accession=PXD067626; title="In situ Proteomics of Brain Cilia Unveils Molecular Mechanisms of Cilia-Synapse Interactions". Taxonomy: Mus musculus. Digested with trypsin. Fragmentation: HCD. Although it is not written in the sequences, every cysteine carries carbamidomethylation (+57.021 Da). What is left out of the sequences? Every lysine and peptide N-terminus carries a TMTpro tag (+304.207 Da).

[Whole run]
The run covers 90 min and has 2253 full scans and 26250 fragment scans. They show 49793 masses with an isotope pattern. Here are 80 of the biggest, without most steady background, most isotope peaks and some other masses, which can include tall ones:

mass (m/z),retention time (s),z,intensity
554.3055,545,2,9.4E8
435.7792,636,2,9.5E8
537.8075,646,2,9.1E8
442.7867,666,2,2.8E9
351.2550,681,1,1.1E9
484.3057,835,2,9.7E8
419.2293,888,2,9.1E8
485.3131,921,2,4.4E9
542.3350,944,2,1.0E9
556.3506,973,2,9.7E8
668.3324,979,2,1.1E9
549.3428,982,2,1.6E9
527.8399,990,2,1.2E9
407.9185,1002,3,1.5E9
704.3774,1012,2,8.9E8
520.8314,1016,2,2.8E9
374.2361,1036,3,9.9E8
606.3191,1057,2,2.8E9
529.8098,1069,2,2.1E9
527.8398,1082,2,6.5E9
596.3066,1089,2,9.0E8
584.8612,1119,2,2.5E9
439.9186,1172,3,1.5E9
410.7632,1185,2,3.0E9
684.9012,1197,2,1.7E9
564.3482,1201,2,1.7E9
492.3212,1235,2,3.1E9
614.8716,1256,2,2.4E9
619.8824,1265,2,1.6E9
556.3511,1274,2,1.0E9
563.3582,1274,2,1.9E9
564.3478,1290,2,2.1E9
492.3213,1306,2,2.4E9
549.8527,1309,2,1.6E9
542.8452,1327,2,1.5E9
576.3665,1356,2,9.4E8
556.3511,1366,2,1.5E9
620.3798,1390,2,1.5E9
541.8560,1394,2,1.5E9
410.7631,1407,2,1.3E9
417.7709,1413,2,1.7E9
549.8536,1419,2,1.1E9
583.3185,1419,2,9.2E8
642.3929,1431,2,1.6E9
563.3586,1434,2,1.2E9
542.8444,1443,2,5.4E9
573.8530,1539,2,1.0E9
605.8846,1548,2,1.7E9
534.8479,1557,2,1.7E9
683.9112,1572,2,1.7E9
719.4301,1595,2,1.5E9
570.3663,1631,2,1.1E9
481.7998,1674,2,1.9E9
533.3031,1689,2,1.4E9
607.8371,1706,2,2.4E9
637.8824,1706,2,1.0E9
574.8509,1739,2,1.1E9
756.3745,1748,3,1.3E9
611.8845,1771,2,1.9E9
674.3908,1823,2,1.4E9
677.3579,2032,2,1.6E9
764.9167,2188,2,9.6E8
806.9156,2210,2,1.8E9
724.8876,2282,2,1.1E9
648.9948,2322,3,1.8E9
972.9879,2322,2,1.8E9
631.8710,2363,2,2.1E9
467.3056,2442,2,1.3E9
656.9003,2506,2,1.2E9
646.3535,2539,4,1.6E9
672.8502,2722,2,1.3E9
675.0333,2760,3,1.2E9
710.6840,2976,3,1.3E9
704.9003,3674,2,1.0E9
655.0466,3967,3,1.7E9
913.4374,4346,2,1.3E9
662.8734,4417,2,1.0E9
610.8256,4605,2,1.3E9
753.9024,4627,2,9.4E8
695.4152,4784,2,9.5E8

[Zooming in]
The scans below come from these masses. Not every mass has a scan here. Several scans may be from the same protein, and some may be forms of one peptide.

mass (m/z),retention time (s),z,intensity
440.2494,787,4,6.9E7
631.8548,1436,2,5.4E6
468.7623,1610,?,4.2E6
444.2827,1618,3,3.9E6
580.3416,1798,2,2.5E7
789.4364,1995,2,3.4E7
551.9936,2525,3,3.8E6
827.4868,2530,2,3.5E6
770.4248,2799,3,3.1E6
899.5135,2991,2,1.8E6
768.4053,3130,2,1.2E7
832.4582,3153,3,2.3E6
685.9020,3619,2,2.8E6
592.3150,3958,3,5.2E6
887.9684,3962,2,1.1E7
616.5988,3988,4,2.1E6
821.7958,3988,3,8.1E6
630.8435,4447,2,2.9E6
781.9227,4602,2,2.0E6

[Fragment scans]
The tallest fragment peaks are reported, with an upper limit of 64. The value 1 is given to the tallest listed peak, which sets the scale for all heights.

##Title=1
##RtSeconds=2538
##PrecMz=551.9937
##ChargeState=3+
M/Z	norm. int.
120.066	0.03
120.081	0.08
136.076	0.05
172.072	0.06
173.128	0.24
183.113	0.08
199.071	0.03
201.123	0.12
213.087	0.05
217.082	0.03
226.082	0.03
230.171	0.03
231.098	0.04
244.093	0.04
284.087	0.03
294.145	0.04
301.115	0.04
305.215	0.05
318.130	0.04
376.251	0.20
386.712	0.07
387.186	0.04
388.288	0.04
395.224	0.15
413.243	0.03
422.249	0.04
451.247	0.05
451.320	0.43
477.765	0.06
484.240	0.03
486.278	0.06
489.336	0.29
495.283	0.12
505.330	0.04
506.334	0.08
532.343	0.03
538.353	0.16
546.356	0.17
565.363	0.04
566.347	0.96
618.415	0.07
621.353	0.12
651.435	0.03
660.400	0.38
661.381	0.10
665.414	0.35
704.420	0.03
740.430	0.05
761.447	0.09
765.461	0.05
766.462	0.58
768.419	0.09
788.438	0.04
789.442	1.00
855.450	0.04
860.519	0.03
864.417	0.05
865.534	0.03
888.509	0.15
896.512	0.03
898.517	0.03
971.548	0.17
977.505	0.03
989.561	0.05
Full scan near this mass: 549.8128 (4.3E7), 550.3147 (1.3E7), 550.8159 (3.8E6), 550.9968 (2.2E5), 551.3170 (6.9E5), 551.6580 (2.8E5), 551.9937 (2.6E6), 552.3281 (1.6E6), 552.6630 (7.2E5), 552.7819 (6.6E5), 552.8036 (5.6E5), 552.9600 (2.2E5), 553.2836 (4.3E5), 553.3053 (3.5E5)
Peaks accounted for:
451.320 y_1 +K
566.347 y_2 +D
665.414 y_3 +V
766.462 y_4 +T
865.534 y_5 +V
376.251 b_1 +A
489.336 b_2 +I
546.356 b_3 +G
660.400 b_4 +N
789.442 b_5 +E
888.509 b_6 +V
989.561 b_7 +T
971.548 b_7-H2O
761.447 a_5
860.519 a_6
172.072 internal GN
173.128 internal VT-CO
183.113 internal VT-H2O
201.123 internal VT
226.082 internal NE-H2O
244.093 internal NE
301.115 internal GNE
305.215 intact tag
Ranking:
* AIGNEVTVDK (0.99)

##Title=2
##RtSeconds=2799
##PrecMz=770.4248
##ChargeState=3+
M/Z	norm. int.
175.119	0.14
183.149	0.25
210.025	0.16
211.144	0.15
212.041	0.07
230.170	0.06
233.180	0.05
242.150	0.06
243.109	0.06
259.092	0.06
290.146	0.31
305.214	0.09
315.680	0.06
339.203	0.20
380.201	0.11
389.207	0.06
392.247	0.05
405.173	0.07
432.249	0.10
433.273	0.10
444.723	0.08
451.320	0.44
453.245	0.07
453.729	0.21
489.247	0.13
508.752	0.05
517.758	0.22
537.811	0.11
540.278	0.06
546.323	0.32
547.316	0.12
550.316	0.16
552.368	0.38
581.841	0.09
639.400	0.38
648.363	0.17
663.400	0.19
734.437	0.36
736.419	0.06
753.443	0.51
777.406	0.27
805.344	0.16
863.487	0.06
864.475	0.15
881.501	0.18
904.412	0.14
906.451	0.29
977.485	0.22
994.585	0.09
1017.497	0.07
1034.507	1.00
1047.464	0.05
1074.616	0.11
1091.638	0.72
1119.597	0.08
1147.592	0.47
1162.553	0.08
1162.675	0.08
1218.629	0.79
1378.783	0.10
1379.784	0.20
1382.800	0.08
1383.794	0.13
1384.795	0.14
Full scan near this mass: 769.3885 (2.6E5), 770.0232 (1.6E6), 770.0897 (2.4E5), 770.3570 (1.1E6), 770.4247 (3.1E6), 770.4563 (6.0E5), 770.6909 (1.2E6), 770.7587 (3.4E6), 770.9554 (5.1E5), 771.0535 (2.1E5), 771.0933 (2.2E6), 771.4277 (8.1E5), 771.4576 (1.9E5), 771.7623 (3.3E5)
Peaks accounted for:
451.320 y_1 +K
552.368 y_2 +T
639.400 y_3 +S
753.443 y_4 +N
881.501 y_5 +Q
994.585 y_6 +L
1091.638 y_7 +P
546.323 y_7++
1162.675 y_8 +A
581.841 y_8++
433.273 b_1 +Q
547.316 b_2 +N
648.363 b_3 +T
777.406 b_4 +E
906.451 b_5 +E
977.485 b_6 +A
1034.507 b_7 +G
1147.592 b_8 +L
1218.629 b_9 +A
736.419 y_4-NH3
863.487 y_5-H2O
864.475 y_5-NH3
432.249 y_5-H2O++
1074.616 y_7-NH3
537.811 y_7-NH3++
1119.597 a_8
183.149 internal PL-CO
211.144 internal PL
242.150 internal LQ
243.109 internal QN
259.092 internal EE
339.203 internal PLQ
453.245 internal PLQN
540.278 internal PLQNS
305.214 intact tag
Ranking:
* QNTEEAGLAPLQNSTK (0.99)

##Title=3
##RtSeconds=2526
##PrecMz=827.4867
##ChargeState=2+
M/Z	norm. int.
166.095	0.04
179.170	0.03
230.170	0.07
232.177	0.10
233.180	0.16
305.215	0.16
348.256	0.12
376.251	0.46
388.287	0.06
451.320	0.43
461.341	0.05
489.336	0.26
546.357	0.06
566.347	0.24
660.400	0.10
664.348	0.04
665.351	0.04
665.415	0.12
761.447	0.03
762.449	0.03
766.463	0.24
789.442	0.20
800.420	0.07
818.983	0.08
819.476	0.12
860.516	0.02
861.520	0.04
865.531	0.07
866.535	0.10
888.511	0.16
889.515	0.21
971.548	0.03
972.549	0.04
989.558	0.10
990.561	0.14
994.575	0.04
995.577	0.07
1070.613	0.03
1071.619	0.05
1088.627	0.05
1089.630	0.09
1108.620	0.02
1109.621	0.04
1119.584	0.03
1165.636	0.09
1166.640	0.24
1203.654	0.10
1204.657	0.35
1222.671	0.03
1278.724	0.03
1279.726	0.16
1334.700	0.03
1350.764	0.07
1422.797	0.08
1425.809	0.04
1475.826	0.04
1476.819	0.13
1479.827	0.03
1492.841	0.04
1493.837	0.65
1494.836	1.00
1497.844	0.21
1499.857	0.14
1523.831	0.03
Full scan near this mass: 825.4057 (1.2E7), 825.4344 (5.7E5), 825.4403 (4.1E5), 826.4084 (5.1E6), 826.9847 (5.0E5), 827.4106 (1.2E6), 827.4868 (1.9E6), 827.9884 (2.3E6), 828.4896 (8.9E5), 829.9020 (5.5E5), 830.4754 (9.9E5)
Same neutral mass as scan 1, in a different charge state and at about the same time. Shared peaks include scan 1's b_5, b_6, b_7, y_1, y_2, y_3, y_4 and y_5.
Peaks accounted for:
451.320 y_1 +K
566.347 y_2 +D
665.415 y_3 +V
766.463 y_4 +T
865.531 y_5 +V
994.575 y_6 +E
1108.620 y_7 +N
1165.636 y_8 +G
1278.724 y_9 +I
376.251 b_1 +A
489.336 b_2 +I
546.357 b_3 +G
660.400 b_4 +N
789.442 b_5 +E
888.511 b_6 +V
989.558 b_7 +T
1088.627 b_8 +V
1203.654 b_9 +D
971.548 b_7-H2O
1070.613 b_8-H2O
348.256 a_1
461.341 a_2
761.447 a_5
860.516 a_6
305.215 intact tag
Ranking:
* AIGNEVTVDK (0.99)

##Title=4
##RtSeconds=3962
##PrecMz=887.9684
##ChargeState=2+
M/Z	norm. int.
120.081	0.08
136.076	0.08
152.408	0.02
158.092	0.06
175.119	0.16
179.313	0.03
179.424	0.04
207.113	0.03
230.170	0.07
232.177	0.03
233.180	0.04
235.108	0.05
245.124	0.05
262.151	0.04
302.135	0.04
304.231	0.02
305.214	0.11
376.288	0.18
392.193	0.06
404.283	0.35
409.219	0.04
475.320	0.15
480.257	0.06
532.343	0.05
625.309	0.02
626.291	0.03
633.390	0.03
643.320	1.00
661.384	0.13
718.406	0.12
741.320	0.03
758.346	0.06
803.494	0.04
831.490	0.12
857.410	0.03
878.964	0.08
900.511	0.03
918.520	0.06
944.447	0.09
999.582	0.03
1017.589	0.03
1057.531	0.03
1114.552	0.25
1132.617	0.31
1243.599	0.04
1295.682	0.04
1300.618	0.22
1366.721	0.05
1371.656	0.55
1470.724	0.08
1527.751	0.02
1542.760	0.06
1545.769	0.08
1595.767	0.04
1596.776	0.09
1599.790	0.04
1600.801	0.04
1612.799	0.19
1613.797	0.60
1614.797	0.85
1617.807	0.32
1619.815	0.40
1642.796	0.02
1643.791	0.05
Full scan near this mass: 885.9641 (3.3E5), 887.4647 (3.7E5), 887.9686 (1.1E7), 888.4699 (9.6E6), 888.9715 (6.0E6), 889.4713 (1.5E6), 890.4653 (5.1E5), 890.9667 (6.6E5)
Peaks accounted for:
175.119 y_1 +R
262.151 y_2 +S
409.219 y_3 +F
480.257 y_4 +A
643.320 y_5 +Y
758.346 y_6 +D
857.410 y_7 +V
944.447 y_8 +S
1057.531 y_9 +L
1114.552 y_10 +G
1243.599 y_11 +E
1300.618 y_12 +G
1371.656 y_13 +A
404.283 b_1 +V
475.320 b_2 +A
532.343 b_3 +G
661.384 b_4 +E
718.406 b_5 +G
831.490 b_6 +L
918.520 b_7 +S
1017.589 b_8 +V
1132.617 b_9 +D
1295.682 b_10 +Y
1366.721 b_11 +A
158.092 y_1-NH3
245.124 y_2-NH3
392.193 y_3-NH3
625.309 y_5-H2O
626.291 y_5-NH3
741.320 y_6-NH3
900.511 b_7-H2O
999.582 b_8-H2O
376.288 a_1
633.390 a_4
803.494 a_6
878.964 precursor-H2O++
207.113 internal YA-CO
235.108 internal YA
302.135 internal SVD
120.081 imm. F
136.076 imm. Y
305.214 intact tag
Ranking:
* VAGEGLSVDYAFSR (0.99)

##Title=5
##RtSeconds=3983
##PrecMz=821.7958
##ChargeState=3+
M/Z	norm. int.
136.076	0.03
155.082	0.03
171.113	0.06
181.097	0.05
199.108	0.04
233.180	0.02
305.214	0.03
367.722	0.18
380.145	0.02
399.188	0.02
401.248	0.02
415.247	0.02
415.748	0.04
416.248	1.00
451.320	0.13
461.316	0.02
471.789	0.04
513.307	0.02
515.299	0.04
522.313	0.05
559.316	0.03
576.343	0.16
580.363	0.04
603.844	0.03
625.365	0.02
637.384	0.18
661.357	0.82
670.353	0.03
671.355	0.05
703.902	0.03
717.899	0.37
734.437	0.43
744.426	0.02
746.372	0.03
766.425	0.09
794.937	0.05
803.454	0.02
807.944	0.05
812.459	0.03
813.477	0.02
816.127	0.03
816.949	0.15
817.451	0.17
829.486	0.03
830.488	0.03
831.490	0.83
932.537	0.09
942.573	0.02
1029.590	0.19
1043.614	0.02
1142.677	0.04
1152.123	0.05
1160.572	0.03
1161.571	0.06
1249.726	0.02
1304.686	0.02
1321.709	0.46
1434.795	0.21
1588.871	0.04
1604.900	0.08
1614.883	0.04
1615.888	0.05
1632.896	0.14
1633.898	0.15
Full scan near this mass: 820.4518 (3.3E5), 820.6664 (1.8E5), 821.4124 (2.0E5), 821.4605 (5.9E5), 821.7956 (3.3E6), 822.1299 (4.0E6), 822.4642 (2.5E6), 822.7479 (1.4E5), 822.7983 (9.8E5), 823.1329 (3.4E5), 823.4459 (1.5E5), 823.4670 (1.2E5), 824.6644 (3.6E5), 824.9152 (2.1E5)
Peaks accounted for:
451.320 y_1 +K
580.363 y_2 +E
637.384 y_3 +G
734.437 y_4 +P
367.722 y_4++
831.490 y_5 +P
416.248 y_5++
932.537 y_6 +T
1029.590 y_7 +P
515.299 y_7++
1142.677 y_8 +L
461.316 b_1 +R
576.343 b_2 +D
829.486 b_5 +PGV
415.247 b_5++
942.573 b_6 +I
471.789 b_6++
1043.614 b_7 +T
522.313 b_7++
603.844 b_8++ +Y
1321.709 b_9 +D
661.357 b_9++
1434.795 b_10 +L
717.899 b_10++
766.425 b_11++ +P
1632.896 b_12 +T
816.949 b_12++
813.477 y_5-H2O
559.316 b_2-NH3
812.459 b_5-NH3
513.307 b_7-H2O++
1304.686 b_9-NH3
1614.883 b_12-H2O
807.944 b_12-H2O++
1604.900 a_12
816.127 precursor-NH3+++
155.082 internal PG
171.113 internal PT-CO
181.097 internal PT-H2O
199.108 internal PT
380.145 internal TYD
136.076 imm. Y
305.214 intact tag
817.451 b_12++ isotope
830.488 b_5 isotope
1615.888 b_12-H2O isotope
1633.898 b_12 isotope
Ranking:
* RDPGVITYDLPTPPGEK (0.99)

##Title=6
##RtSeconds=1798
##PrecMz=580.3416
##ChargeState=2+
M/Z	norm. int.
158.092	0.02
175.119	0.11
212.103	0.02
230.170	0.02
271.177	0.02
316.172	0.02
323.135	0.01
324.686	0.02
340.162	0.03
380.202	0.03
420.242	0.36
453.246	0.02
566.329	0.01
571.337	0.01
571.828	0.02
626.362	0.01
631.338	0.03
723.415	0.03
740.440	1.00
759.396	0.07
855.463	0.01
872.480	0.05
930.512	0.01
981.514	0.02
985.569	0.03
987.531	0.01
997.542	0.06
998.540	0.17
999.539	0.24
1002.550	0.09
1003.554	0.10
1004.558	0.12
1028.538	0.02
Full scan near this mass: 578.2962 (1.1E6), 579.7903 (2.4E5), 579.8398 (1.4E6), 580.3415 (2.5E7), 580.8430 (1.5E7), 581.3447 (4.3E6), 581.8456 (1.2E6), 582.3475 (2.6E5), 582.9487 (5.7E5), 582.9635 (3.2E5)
Peaks accounted for:
175.119 y_1 +R
740.440 y_6
420.242 b_1 +D
631.338 b_3 +PN
759.396 b_4 +Q
872.480 b_5 +L
985.569 b_6 +I
158.092 y_1-NH3
271.177 y_2-NH3
626.362 y_5-NH3
723.415 y_6-NH3
571.337 precursor-H2O++
571.828 precursor-NH3++
212.103 internal PN
340.162 internal PNQ
453.246 internal PNQL
566.329 internal PNQLI
Ranking:
* DPNQLIR (0.99)

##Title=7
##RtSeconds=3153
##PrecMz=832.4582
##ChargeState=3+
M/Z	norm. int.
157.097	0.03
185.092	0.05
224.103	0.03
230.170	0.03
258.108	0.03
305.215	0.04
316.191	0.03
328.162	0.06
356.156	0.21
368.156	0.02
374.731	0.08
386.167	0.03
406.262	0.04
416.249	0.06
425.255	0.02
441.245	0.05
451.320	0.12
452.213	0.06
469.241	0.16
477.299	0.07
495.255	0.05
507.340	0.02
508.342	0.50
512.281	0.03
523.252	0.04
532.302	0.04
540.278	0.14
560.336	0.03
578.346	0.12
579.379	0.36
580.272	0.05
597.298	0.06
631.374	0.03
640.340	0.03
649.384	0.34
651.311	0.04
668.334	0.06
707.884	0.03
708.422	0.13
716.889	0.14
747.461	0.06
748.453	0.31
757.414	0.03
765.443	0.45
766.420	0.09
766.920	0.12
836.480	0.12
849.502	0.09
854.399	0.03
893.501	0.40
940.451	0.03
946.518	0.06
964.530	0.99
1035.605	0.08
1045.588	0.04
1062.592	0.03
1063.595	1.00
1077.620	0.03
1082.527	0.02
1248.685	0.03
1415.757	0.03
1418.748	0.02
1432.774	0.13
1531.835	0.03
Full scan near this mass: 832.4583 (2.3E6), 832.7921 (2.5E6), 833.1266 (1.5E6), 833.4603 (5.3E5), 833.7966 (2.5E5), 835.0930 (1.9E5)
Peaks accounted for:
451.320 y_1 +K
508.342 y_2 +G
579.379 y_3 +A
708.422 y_4 +E
765.443 y_5 +G
836.480 y_6 +A
893.501 y_7 +G
1077.620 y_9 +LA
1248.685 y_11 +GN
1432.774 y_13 +PS
716.889 y_13++
766.420 y_14++ +V
406.262 b_1 +T
477.299 b_2 +A
578.346 b_3 +T
649.384 b_4 +A
748.453 b_5 +V
849.502 b_6 +T
964.530 b_7 +D
1063.595 b_8 +V
1418.748 b_12
1531.835 b_13 +L
1415.757 y_13-NH3
707.884 y_13-H2O++
757.414 y_14-H2O++
560.336 b_3-H2O
631.374 b_4-H2O
946.518 b_7-H2O
1045.588 b_8-H2O
1035.605 a_8
157.097 internal PS-CO
185.092 internal PS
258.108 internal AGE
356.156 internal PSGN
469.241 internal PSGNL
540.278 internal PSGNLA
305.215 intact tag
766.920 y_14++ isotope
Ranking:
* TATAVTDVPSGNLAGAGEAGK (0.99)

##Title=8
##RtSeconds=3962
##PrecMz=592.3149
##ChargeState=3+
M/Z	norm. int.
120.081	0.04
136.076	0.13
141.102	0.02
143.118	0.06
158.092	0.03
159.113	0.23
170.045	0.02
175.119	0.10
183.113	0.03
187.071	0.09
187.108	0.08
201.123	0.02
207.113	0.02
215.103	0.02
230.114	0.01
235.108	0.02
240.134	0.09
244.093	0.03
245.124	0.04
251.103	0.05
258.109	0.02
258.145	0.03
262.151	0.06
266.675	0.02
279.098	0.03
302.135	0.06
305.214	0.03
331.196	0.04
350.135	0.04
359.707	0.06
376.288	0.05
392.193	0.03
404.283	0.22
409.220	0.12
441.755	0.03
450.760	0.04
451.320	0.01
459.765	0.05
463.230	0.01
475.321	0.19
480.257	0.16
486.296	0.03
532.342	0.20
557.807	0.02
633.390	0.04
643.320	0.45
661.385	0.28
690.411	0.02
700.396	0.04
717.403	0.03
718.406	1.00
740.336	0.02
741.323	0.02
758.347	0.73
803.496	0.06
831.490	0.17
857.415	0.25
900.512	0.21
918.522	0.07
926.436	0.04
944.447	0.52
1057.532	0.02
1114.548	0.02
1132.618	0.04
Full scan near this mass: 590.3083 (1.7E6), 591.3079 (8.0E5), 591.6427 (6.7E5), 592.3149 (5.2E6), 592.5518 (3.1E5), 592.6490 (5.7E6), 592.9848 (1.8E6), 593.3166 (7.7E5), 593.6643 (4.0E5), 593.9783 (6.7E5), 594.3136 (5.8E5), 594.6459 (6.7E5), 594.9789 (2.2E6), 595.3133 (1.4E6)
Same neutral mass as scan 4, at another charge and at about the same time. The peaks in common include that scan's y_3, y_4, y_5, y_6, y_7, y_8, y_9 and y_10.
Peaks accounted for:
175.119 y_1 +R
262.151 y_2 +S
409.220 y_3 +F
480.257 y_4 +A
643.320 y_5 +Y
758.347 y_6 +D
857.415 y_7 +V
944.447 y_8 +S
1057.532 y_9 +L
1114.548 y_10 +G
404.283 b_1 +V
475.321 b_2 +A
532.342 b_3 +G
661.385 b_4 +E
718.406 b_5 +G
831.490 b_6 +L
918.522 b_7 +S
1132.618 b_9 +VD
158.092 y_1-NH3
245.124 y_2-NH3
392.193 y_3-NH3
463.230 y_4-NH3
740.336 y_6-H2O
741.323 y_6-NH3
926.436 y_8-H2O
700.396 b_5-H2O
900.512 b_7-H2O
376.288 a_1
633.390 a_4
690.411 a_5
803.496 a_6
159.113 internal SV-CO
183.113 internal LS-H2O
187.071 internal GE
187.108 internal SV
201.123 internal LS
207.113 internal YA-CO
215.103 internal VD
235.108 internal YA
240.134 internal GLS-H2O
244.093 internal GEG
251.103 internal DY-CO
258.109 internal AGE
258.145 internal GLS
279.098 internal DY
302.135 internal SVD
350.135 internal DYA
120.081 imm. F
136.076 imm. Y
305.214 intact tag
Ranking:
* VAGEGLSVDYAFSR (0.99)

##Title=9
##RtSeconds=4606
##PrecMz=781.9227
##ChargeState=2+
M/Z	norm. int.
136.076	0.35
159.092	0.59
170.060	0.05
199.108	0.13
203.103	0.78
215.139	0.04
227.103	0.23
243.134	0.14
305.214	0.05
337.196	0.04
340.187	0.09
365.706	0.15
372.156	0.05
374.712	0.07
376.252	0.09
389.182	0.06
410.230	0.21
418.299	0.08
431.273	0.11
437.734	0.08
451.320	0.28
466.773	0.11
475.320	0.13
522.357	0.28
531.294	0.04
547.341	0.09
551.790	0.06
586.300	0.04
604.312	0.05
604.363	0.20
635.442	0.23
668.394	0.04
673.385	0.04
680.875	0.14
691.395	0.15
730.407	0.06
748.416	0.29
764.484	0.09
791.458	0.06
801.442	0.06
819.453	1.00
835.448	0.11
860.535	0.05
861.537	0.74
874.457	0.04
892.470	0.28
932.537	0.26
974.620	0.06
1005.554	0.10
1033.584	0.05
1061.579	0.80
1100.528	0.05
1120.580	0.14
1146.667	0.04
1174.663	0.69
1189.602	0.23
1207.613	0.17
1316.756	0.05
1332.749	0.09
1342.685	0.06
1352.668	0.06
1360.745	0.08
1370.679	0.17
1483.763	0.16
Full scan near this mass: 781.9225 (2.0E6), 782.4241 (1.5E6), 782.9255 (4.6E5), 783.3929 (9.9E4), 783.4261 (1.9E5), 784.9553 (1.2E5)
Peaks accounted for:
203.103 y_2 +PS
389.182 y_3 +W
376.252 b_1 +A
475.320 b_2 +V
604.363 b_3 +E
691.395 b_4 +S
748.416 b_5 +G
819.453 b_6 +A
932.537 b_7 +L
1061.579 b_8 +E
1174.663 b_9 +L
1360.745 b_10 +W
673.385 b_4-H2O
730.407 b_5-H2O
801.442 b_6-H2O
791.458 a_6
1033.584 a_8
1146.667 a_9
1332.749 a_10
215.139 internal LE-CO
243.134 internal LE
159.092 imm. W
305.214 intact tag
Ranking:
* AVESGALELWPS (0.99)

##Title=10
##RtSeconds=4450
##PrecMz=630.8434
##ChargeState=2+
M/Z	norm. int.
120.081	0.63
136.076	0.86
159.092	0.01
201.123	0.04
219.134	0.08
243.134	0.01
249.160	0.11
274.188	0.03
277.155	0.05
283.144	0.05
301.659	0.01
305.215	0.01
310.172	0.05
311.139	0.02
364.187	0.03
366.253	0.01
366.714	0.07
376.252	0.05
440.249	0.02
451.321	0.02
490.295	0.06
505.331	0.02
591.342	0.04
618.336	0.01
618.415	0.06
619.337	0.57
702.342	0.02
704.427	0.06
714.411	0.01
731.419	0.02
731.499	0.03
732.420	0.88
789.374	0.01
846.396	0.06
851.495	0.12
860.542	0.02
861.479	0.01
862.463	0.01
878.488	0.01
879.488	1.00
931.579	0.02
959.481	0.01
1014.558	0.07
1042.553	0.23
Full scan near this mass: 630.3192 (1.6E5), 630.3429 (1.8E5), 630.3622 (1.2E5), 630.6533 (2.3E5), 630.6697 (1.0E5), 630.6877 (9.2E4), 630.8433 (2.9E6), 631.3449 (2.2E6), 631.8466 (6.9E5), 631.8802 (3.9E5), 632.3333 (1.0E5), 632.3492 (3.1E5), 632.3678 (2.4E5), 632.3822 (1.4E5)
Peaks accounted for:
219.134 y_2 +LS
376.252 b_1 +A
490.295 b_2 +N
619.337 b_3 +E
732.420 b_4 +L
879.488 b_5 +F
1042.553 b_6 +Y
201.123 y_2-H2O
364.187 y_3-H2O
714.411 b_4-H2O
861.479 b_5-H2O
862.463 b_5-NH3
591.342 a_3
704.427 a_4
851.495 a_5
1014.558 a_6
243.134 internal EL
249.160 internal YL-CO
277.155 internal YL
283.144 internal FY-CO
311.139 internal FY
120.081 imm. F
136.076 imm. Y
305.215 intact tag
Ranking:
* ANELFYLS (0.99)

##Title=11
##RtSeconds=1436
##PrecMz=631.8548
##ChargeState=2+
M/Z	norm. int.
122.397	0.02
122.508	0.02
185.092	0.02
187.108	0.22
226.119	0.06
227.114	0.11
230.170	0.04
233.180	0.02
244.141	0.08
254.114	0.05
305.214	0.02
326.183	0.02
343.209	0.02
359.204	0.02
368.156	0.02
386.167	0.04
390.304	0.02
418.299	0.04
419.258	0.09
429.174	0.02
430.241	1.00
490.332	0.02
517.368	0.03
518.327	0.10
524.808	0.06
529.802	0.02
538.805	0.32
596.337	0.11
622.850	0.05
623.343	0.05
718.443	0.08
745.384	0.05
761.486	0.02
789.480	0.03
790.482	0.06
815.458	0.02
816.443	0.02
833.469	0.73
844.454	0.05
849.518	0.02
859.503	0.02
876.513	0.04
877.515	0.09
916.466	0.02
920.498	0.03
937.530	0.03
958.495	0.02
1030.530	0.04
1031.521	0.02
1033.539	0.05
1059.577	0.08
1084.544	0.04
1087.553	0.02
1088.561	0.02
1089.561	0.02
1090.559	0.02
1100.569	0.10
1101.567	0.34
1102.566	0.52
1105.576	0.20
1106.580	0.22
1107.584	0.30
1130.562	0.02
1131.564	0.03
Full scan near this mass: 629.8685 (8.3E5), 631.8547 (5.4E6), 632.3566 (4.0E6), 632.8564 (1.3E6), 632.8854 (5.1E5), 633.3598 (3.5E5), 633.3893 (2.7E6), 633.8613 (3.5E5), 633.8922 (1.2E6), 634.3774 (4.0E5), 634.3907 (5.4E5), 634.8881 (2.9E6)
Peaks accounted for:
187.108 y_2 +PA
343.209 y_3 +R
430.241 y_4 +S
745.384 y_7 +LSD
844.454 y_8 +V
419.258 b_1 +N
518.327 b_2 +V
718.443 b_4 +LS
833.469 b_5 +D
920.498 b_6 +S
538.805 b_7++ +R
326.183 y_3-NH3
815.458 b_5-H2O
816.443 b_5-NH3
1059.577 b_7-NH3
529.802 b_7-H2O++
490.332 a_2
622.850 precursor-H2O++
623.343 precursor-NH3++
244.141 internal SR
305.214 intact tag
Ranking:
* NVLSDSRPA (0.99)

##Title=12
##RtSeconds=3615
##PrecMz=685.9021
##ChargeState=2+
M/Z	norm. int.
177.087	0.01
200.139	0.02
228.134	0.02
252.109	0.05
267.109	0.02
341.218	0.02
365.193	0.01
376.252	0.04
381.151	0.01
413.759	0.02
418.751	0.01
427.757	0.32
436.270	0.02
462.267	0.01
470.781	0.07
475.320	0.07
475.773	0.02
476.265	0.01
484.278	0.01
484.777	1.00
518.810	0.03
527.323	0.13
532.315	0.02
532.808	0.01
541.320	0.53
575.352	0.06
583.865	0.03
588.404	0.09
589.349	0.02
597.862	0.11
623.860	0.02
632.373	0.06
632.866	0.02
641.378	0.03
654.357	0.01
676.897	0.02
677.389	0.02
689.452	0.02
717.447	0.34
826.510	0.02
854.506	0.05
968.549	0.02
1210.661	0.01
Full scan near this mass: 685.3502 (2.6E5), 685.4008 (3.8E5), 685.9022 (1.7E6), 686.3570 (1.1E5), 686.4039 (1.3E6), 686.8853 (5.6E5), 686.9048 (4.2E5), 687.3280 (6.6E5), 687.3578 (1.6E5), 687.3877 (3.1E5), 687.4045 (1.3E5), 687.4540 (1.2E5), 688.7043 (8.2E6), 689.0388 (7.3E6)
Peaks accounted for:
177.087 y_2 +SA
654.357 y_6
376.252 b_1 +A
475.320 b_2 +V
588.404 b_3 +I
717.447 b_4 +E
854.506 b_5 +H
427.757 b_5++
968.549 b_6 +N
484.777 b_6++
541.320 b_7++ +L
597.862 b_8++ +L
641.378 b_9++ +S
418.751 b_5-H2O++
475.773 b_6-H2O++
476.265 b_6-NH3++
532.315 b_7-H2O++
532.808 b_7-NH3++
589.349 b_8-NH3++
632.373 b_9-H2O++
632.866 b_9-NH3++
689.452 a_4
826.510 a_5
676.897 precursor-H2O++
677.389 precursor-NH3++
200.139 internal NL-CO
228.134 internal NL
252.109 internal HN
267.109 internal EH
341.218 internal NLL
365.193 internal HNL
381.151 internal EHN
Ranking:
* AVIEHNLLSA (0.99)

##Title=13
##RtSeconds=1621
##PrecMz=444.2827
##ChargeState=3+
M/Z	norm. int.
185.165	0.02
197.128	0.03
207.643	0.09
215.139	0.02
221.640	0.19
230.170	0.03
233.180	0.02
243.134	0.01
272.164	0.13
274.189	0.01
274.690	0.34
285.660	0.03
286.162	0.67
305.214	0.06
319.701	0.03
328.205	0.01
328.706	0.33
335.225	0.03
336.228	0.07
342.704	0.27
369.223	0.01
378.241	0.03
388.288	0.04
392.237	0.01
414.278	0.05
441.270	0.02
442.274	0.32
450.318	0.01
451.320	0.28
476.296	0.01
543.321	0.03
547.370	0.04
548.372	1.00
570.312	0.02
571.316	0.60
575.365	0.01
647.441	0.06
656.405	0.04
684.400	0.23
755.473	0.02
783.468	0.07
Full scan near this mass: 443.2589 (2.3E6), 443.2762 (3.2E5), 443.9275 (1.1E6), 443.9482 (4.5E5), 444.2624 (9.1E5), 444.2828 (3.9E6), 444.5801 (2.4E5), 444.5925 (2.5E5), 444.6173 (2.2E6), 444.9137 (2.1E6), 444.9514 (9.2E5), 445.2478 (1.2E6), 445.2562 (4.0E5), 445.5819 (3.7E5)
Peaks accounted for:
451.320 y_1 +K
548.372 y_2 +P
274.690 y_2++
647.441 y_3 +V
684.400 b_4
783.468 b_5 +V
441.270 y_6-NH3++
656.405 a_4
755.473 a_5
305.214 intact tag
Ranking:
* QPGPVPK (0.85)

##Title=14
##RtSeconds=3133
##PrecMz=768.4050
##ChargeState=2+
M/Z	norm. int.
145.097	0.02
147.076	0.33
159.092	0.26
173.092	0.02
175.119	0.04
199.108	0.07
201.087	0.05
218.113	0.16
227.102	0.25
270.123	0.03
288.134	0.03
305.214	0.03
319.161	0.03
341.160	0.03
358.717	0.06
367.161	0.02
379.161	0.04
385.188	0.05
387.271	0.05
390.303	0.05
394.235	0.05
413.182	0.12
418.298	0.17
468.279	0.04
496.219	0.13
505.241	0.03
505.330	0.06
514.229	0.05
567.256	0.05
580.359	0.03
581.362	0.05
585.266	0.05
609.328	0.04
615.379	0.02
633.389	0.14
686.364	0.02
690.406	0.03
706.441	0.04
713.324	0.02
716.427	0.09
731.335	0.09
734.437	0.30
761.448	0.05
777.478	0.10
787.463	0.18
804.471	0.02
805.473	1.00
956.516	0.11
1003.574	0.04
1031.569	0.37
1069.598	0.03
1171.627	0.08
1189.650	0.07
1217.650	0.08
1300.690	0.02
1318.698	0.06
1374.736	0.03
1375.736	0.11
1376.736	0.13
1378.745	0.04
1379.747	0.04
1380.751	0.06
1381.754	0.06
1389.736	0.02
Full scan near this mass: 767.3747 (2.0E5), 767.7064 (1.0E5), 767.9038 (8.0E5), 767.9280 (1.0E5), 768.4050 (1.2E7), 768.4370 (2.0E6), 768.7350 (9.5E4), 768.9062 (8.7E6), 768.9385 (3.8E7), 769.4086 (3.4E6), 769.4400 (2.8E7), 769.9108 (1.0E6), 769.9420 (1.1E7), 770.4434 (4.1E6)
Peaks accounted for:
147.076 y_1 +Q
218.113 y_2 +A
319.161 y_3 +T
505.241 y_4 +W
731.335 y_6 +PE
418.298 b_1 +I
505.330 b_2 +S
633.389 b_3 +Q
734.437 b_4 +T
805.473 b_5 +A
1031.569 b_7 +PE
1217.650 b_8 +W
1318.698 b_9 +T
1389.736 b_10 +A
201.087 y_2-NH3
713.324 y_6-H2O
615.379 b_3-H2O
716.427 b_4-H2O
787.463 b_5-H2O
1300.690 b_9-H2O
390.303 a_1
706.441 a_4
777.478 a_5
1003.574 a_7
1189.650 a_8
145.097 internal TA-CO
173.092 internal TA
199.108 internal PE-CO
227.102 internal PE
270.123 internal WT-H2O
288.134 internal WT
413.182 internal PEW
514.229 internal PEWT
585.266 internal PEWTA
159.092 imm. W
305.214 intact tag
Ranking:
* ISQTAPEWTAQ (0.99)

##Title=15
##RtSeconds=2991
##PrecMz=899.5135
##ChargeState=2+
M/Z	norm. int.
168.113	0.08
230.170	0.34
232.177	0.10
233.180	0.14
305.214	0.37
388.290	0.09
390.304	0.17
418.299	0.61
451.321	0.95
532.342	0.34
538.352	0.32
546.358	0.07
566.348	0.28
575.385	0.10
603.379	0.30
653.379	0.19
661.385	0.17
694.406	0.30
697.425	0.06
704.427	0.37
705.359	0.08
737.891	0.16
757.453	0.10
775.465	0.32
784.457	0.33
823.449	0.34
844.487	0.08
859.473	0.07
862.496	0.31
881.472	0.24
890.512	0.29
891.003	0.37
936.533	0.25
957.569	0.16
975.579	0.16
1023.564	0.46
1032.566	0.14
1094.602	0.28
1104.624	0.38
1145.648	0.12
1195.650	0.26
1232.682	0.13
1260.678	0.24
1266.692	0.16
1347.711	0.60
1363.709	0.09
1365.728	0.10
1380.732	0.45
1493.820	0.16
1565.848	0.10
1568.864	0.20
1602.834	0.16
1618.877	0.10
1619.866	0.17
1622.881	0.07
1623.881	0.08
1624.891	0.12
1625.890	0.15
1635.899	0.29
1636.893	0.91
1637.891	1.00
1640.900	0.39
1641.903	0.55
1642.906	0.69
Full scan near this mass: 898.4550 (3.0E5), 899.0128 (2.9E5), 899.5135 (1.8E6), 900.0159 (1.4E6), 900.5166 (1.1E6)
Peaks accounted for:
451.321 y_1 +K
566.348 y_2 +D
694.406 y_3 +Q
823.449 y_4 +E
936.533 y_5 +L
1023.564 y_6 +S
1094.602 y_7 +A
1195.650 y_8 +T
1266.692 y_9 +A
1380.732 y_10 +N
418.299 b_1 +L
532.342 b_2 +N
603.379 b_3 +A
704.427 b_4 +T
775.465 b_5 +A
862.496 b_6 +S
975.579 b_7 +L
1104.624 b_8 +E
1232.682 b_9 +Q
1347.711 b_10 +D
1363.709 y_10-NH3
757.453 b_5-H2O
844.487 b_6-H2O
957.569 b_7-H2O
390.304 a_1
575.385 a_3
890.512 precursor-H2O++
891.003 precursor-NH3++
305.214 intact tag
Ranking:
* LNATASLEQDK (0.99)

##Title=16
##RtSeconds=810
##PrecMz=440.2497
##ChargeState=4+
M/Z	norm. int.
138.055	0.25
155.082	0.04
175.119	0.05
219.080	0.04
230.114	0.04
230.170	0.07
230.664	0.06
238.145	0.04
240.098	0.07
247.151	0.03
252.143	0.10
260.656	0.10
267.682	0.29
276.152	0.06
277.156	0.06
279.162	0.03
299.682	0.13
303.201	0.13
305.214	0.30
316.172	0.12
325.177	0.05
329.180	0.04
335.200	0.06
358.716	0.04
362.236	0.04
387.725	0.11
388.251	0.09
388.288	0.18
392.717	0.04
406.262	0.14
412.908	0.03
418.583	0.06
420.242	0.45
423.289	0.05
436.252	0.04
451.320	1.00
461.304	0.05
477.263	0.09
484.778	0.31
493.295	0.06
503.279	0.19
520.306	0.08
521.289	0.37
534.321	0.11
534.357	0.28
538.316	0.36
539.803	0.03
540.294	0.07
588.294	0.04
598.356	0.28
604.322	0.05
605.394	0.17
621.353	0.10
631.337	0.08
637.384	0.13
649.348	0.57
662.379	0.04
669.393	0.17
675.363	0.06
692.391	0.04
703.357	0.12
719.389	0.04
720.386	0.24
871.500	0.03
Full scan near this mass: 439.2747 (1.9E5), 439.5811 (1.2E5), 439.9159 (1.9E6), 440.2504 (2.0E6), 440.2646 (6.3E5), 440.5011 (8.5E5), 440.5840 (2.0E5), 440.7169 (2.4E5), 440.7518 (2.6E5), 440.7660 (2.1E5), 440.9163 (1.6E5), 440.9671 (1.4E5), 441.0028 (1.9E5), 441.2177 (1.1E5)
Peaks accounted for:
451.320 y_1 +K
637.384 y_3 +GE
387.725 y_4++ +H
871.500 y_5 +P
436.252 y_5++
484.778 y_6++ +P
406.262 b_1 +T
534.321 b_2 +Q
662.379 b_3 +Q
539.803 y_7-H2O++
540.294 y_7-NH3++
604.322 y_8-NH3++
305.214 intact tag
Ranking:
* TQQQPPHGEK (0.99)

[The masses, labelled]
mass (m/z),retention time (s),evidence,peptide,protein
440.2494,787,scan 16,TQQQPPHGEK,Vars1
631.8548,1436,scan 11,NVLSDSRPA,Coro1b
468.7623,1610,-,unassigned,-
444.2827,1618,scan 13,QPGPVPK,Wfs1
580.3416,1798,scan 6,DPNQLIR,Ap3b2 (or a close relative)
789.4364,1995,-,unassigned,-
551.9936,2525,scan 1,AIGNEVTVDK,Cdc16
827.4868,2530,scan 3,AIGNEVTVDK,Cdc16
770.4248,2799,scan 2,QNTEEAGLAPLQNSTK,Cdc16
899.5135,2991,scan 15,LNATASLEQDK,Wfs1
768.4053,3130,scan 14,ISQTAPEWTAQ,Cops4
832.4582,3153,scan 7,TATAVTDVPSGNLAGAGEAGK,Coro1b
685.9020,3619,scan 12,AVIEHNLLSA,Cops4
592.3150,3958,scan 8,VAGEGLSVDYAFSR,Ap3b2
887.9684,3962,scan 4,VAGEGLSVDYAFSR,Ap3b2
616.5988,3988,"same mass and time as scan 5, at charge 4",RDPGVITYDLPTPPGEK,Vars1
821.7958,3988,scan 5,RDPGVITYDLPTPPGEK,Vars1
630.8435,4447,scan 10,ANELFYLS,Cdc16
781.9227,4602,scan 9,AVESGALELWPS,Vars2

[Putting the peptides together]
- Scans 1, 2, 3 and 10: 3 peptides of Cell division cycle protein 16 homolog (Cdc16, Q8R349). These scans cover residues 281-288, 434-443 and 573-588 of its 620 residues.
- Scans 4, 6 and 8: 2 peptides of AP-3 complex subunit beta-2 (Ap3b2, Q9JME5). These scans cover residues 121-127 and 866-879 of its 1082 residues. 1 of the peptides could also come from a close relative.
- Scans 5 and 16: 2 peptides of Valine--tRNA ligase (Vars1, Q9Z1Q9). These scans cover residues 253-262 and 272-288 of its 1263 residues.
- Scans 7 and 11: 2 peptides of Coronin-1B (Coro1b, Q9WUM3). These scans cover residues 410-418 and 427-447 of its 484 residues.
- Scans 12 and 14: 2 peptides of COP9 signalosome complex subunit 4 (Cops4, O88544). These scans cover residues 303-312 and 388-398 of its 406 residues.
- Scans 13 and 15: 2 peptides of Wolframin (Wfs1, P56695). These scans cover residues 27-37 and 216-222 of its 890 residues.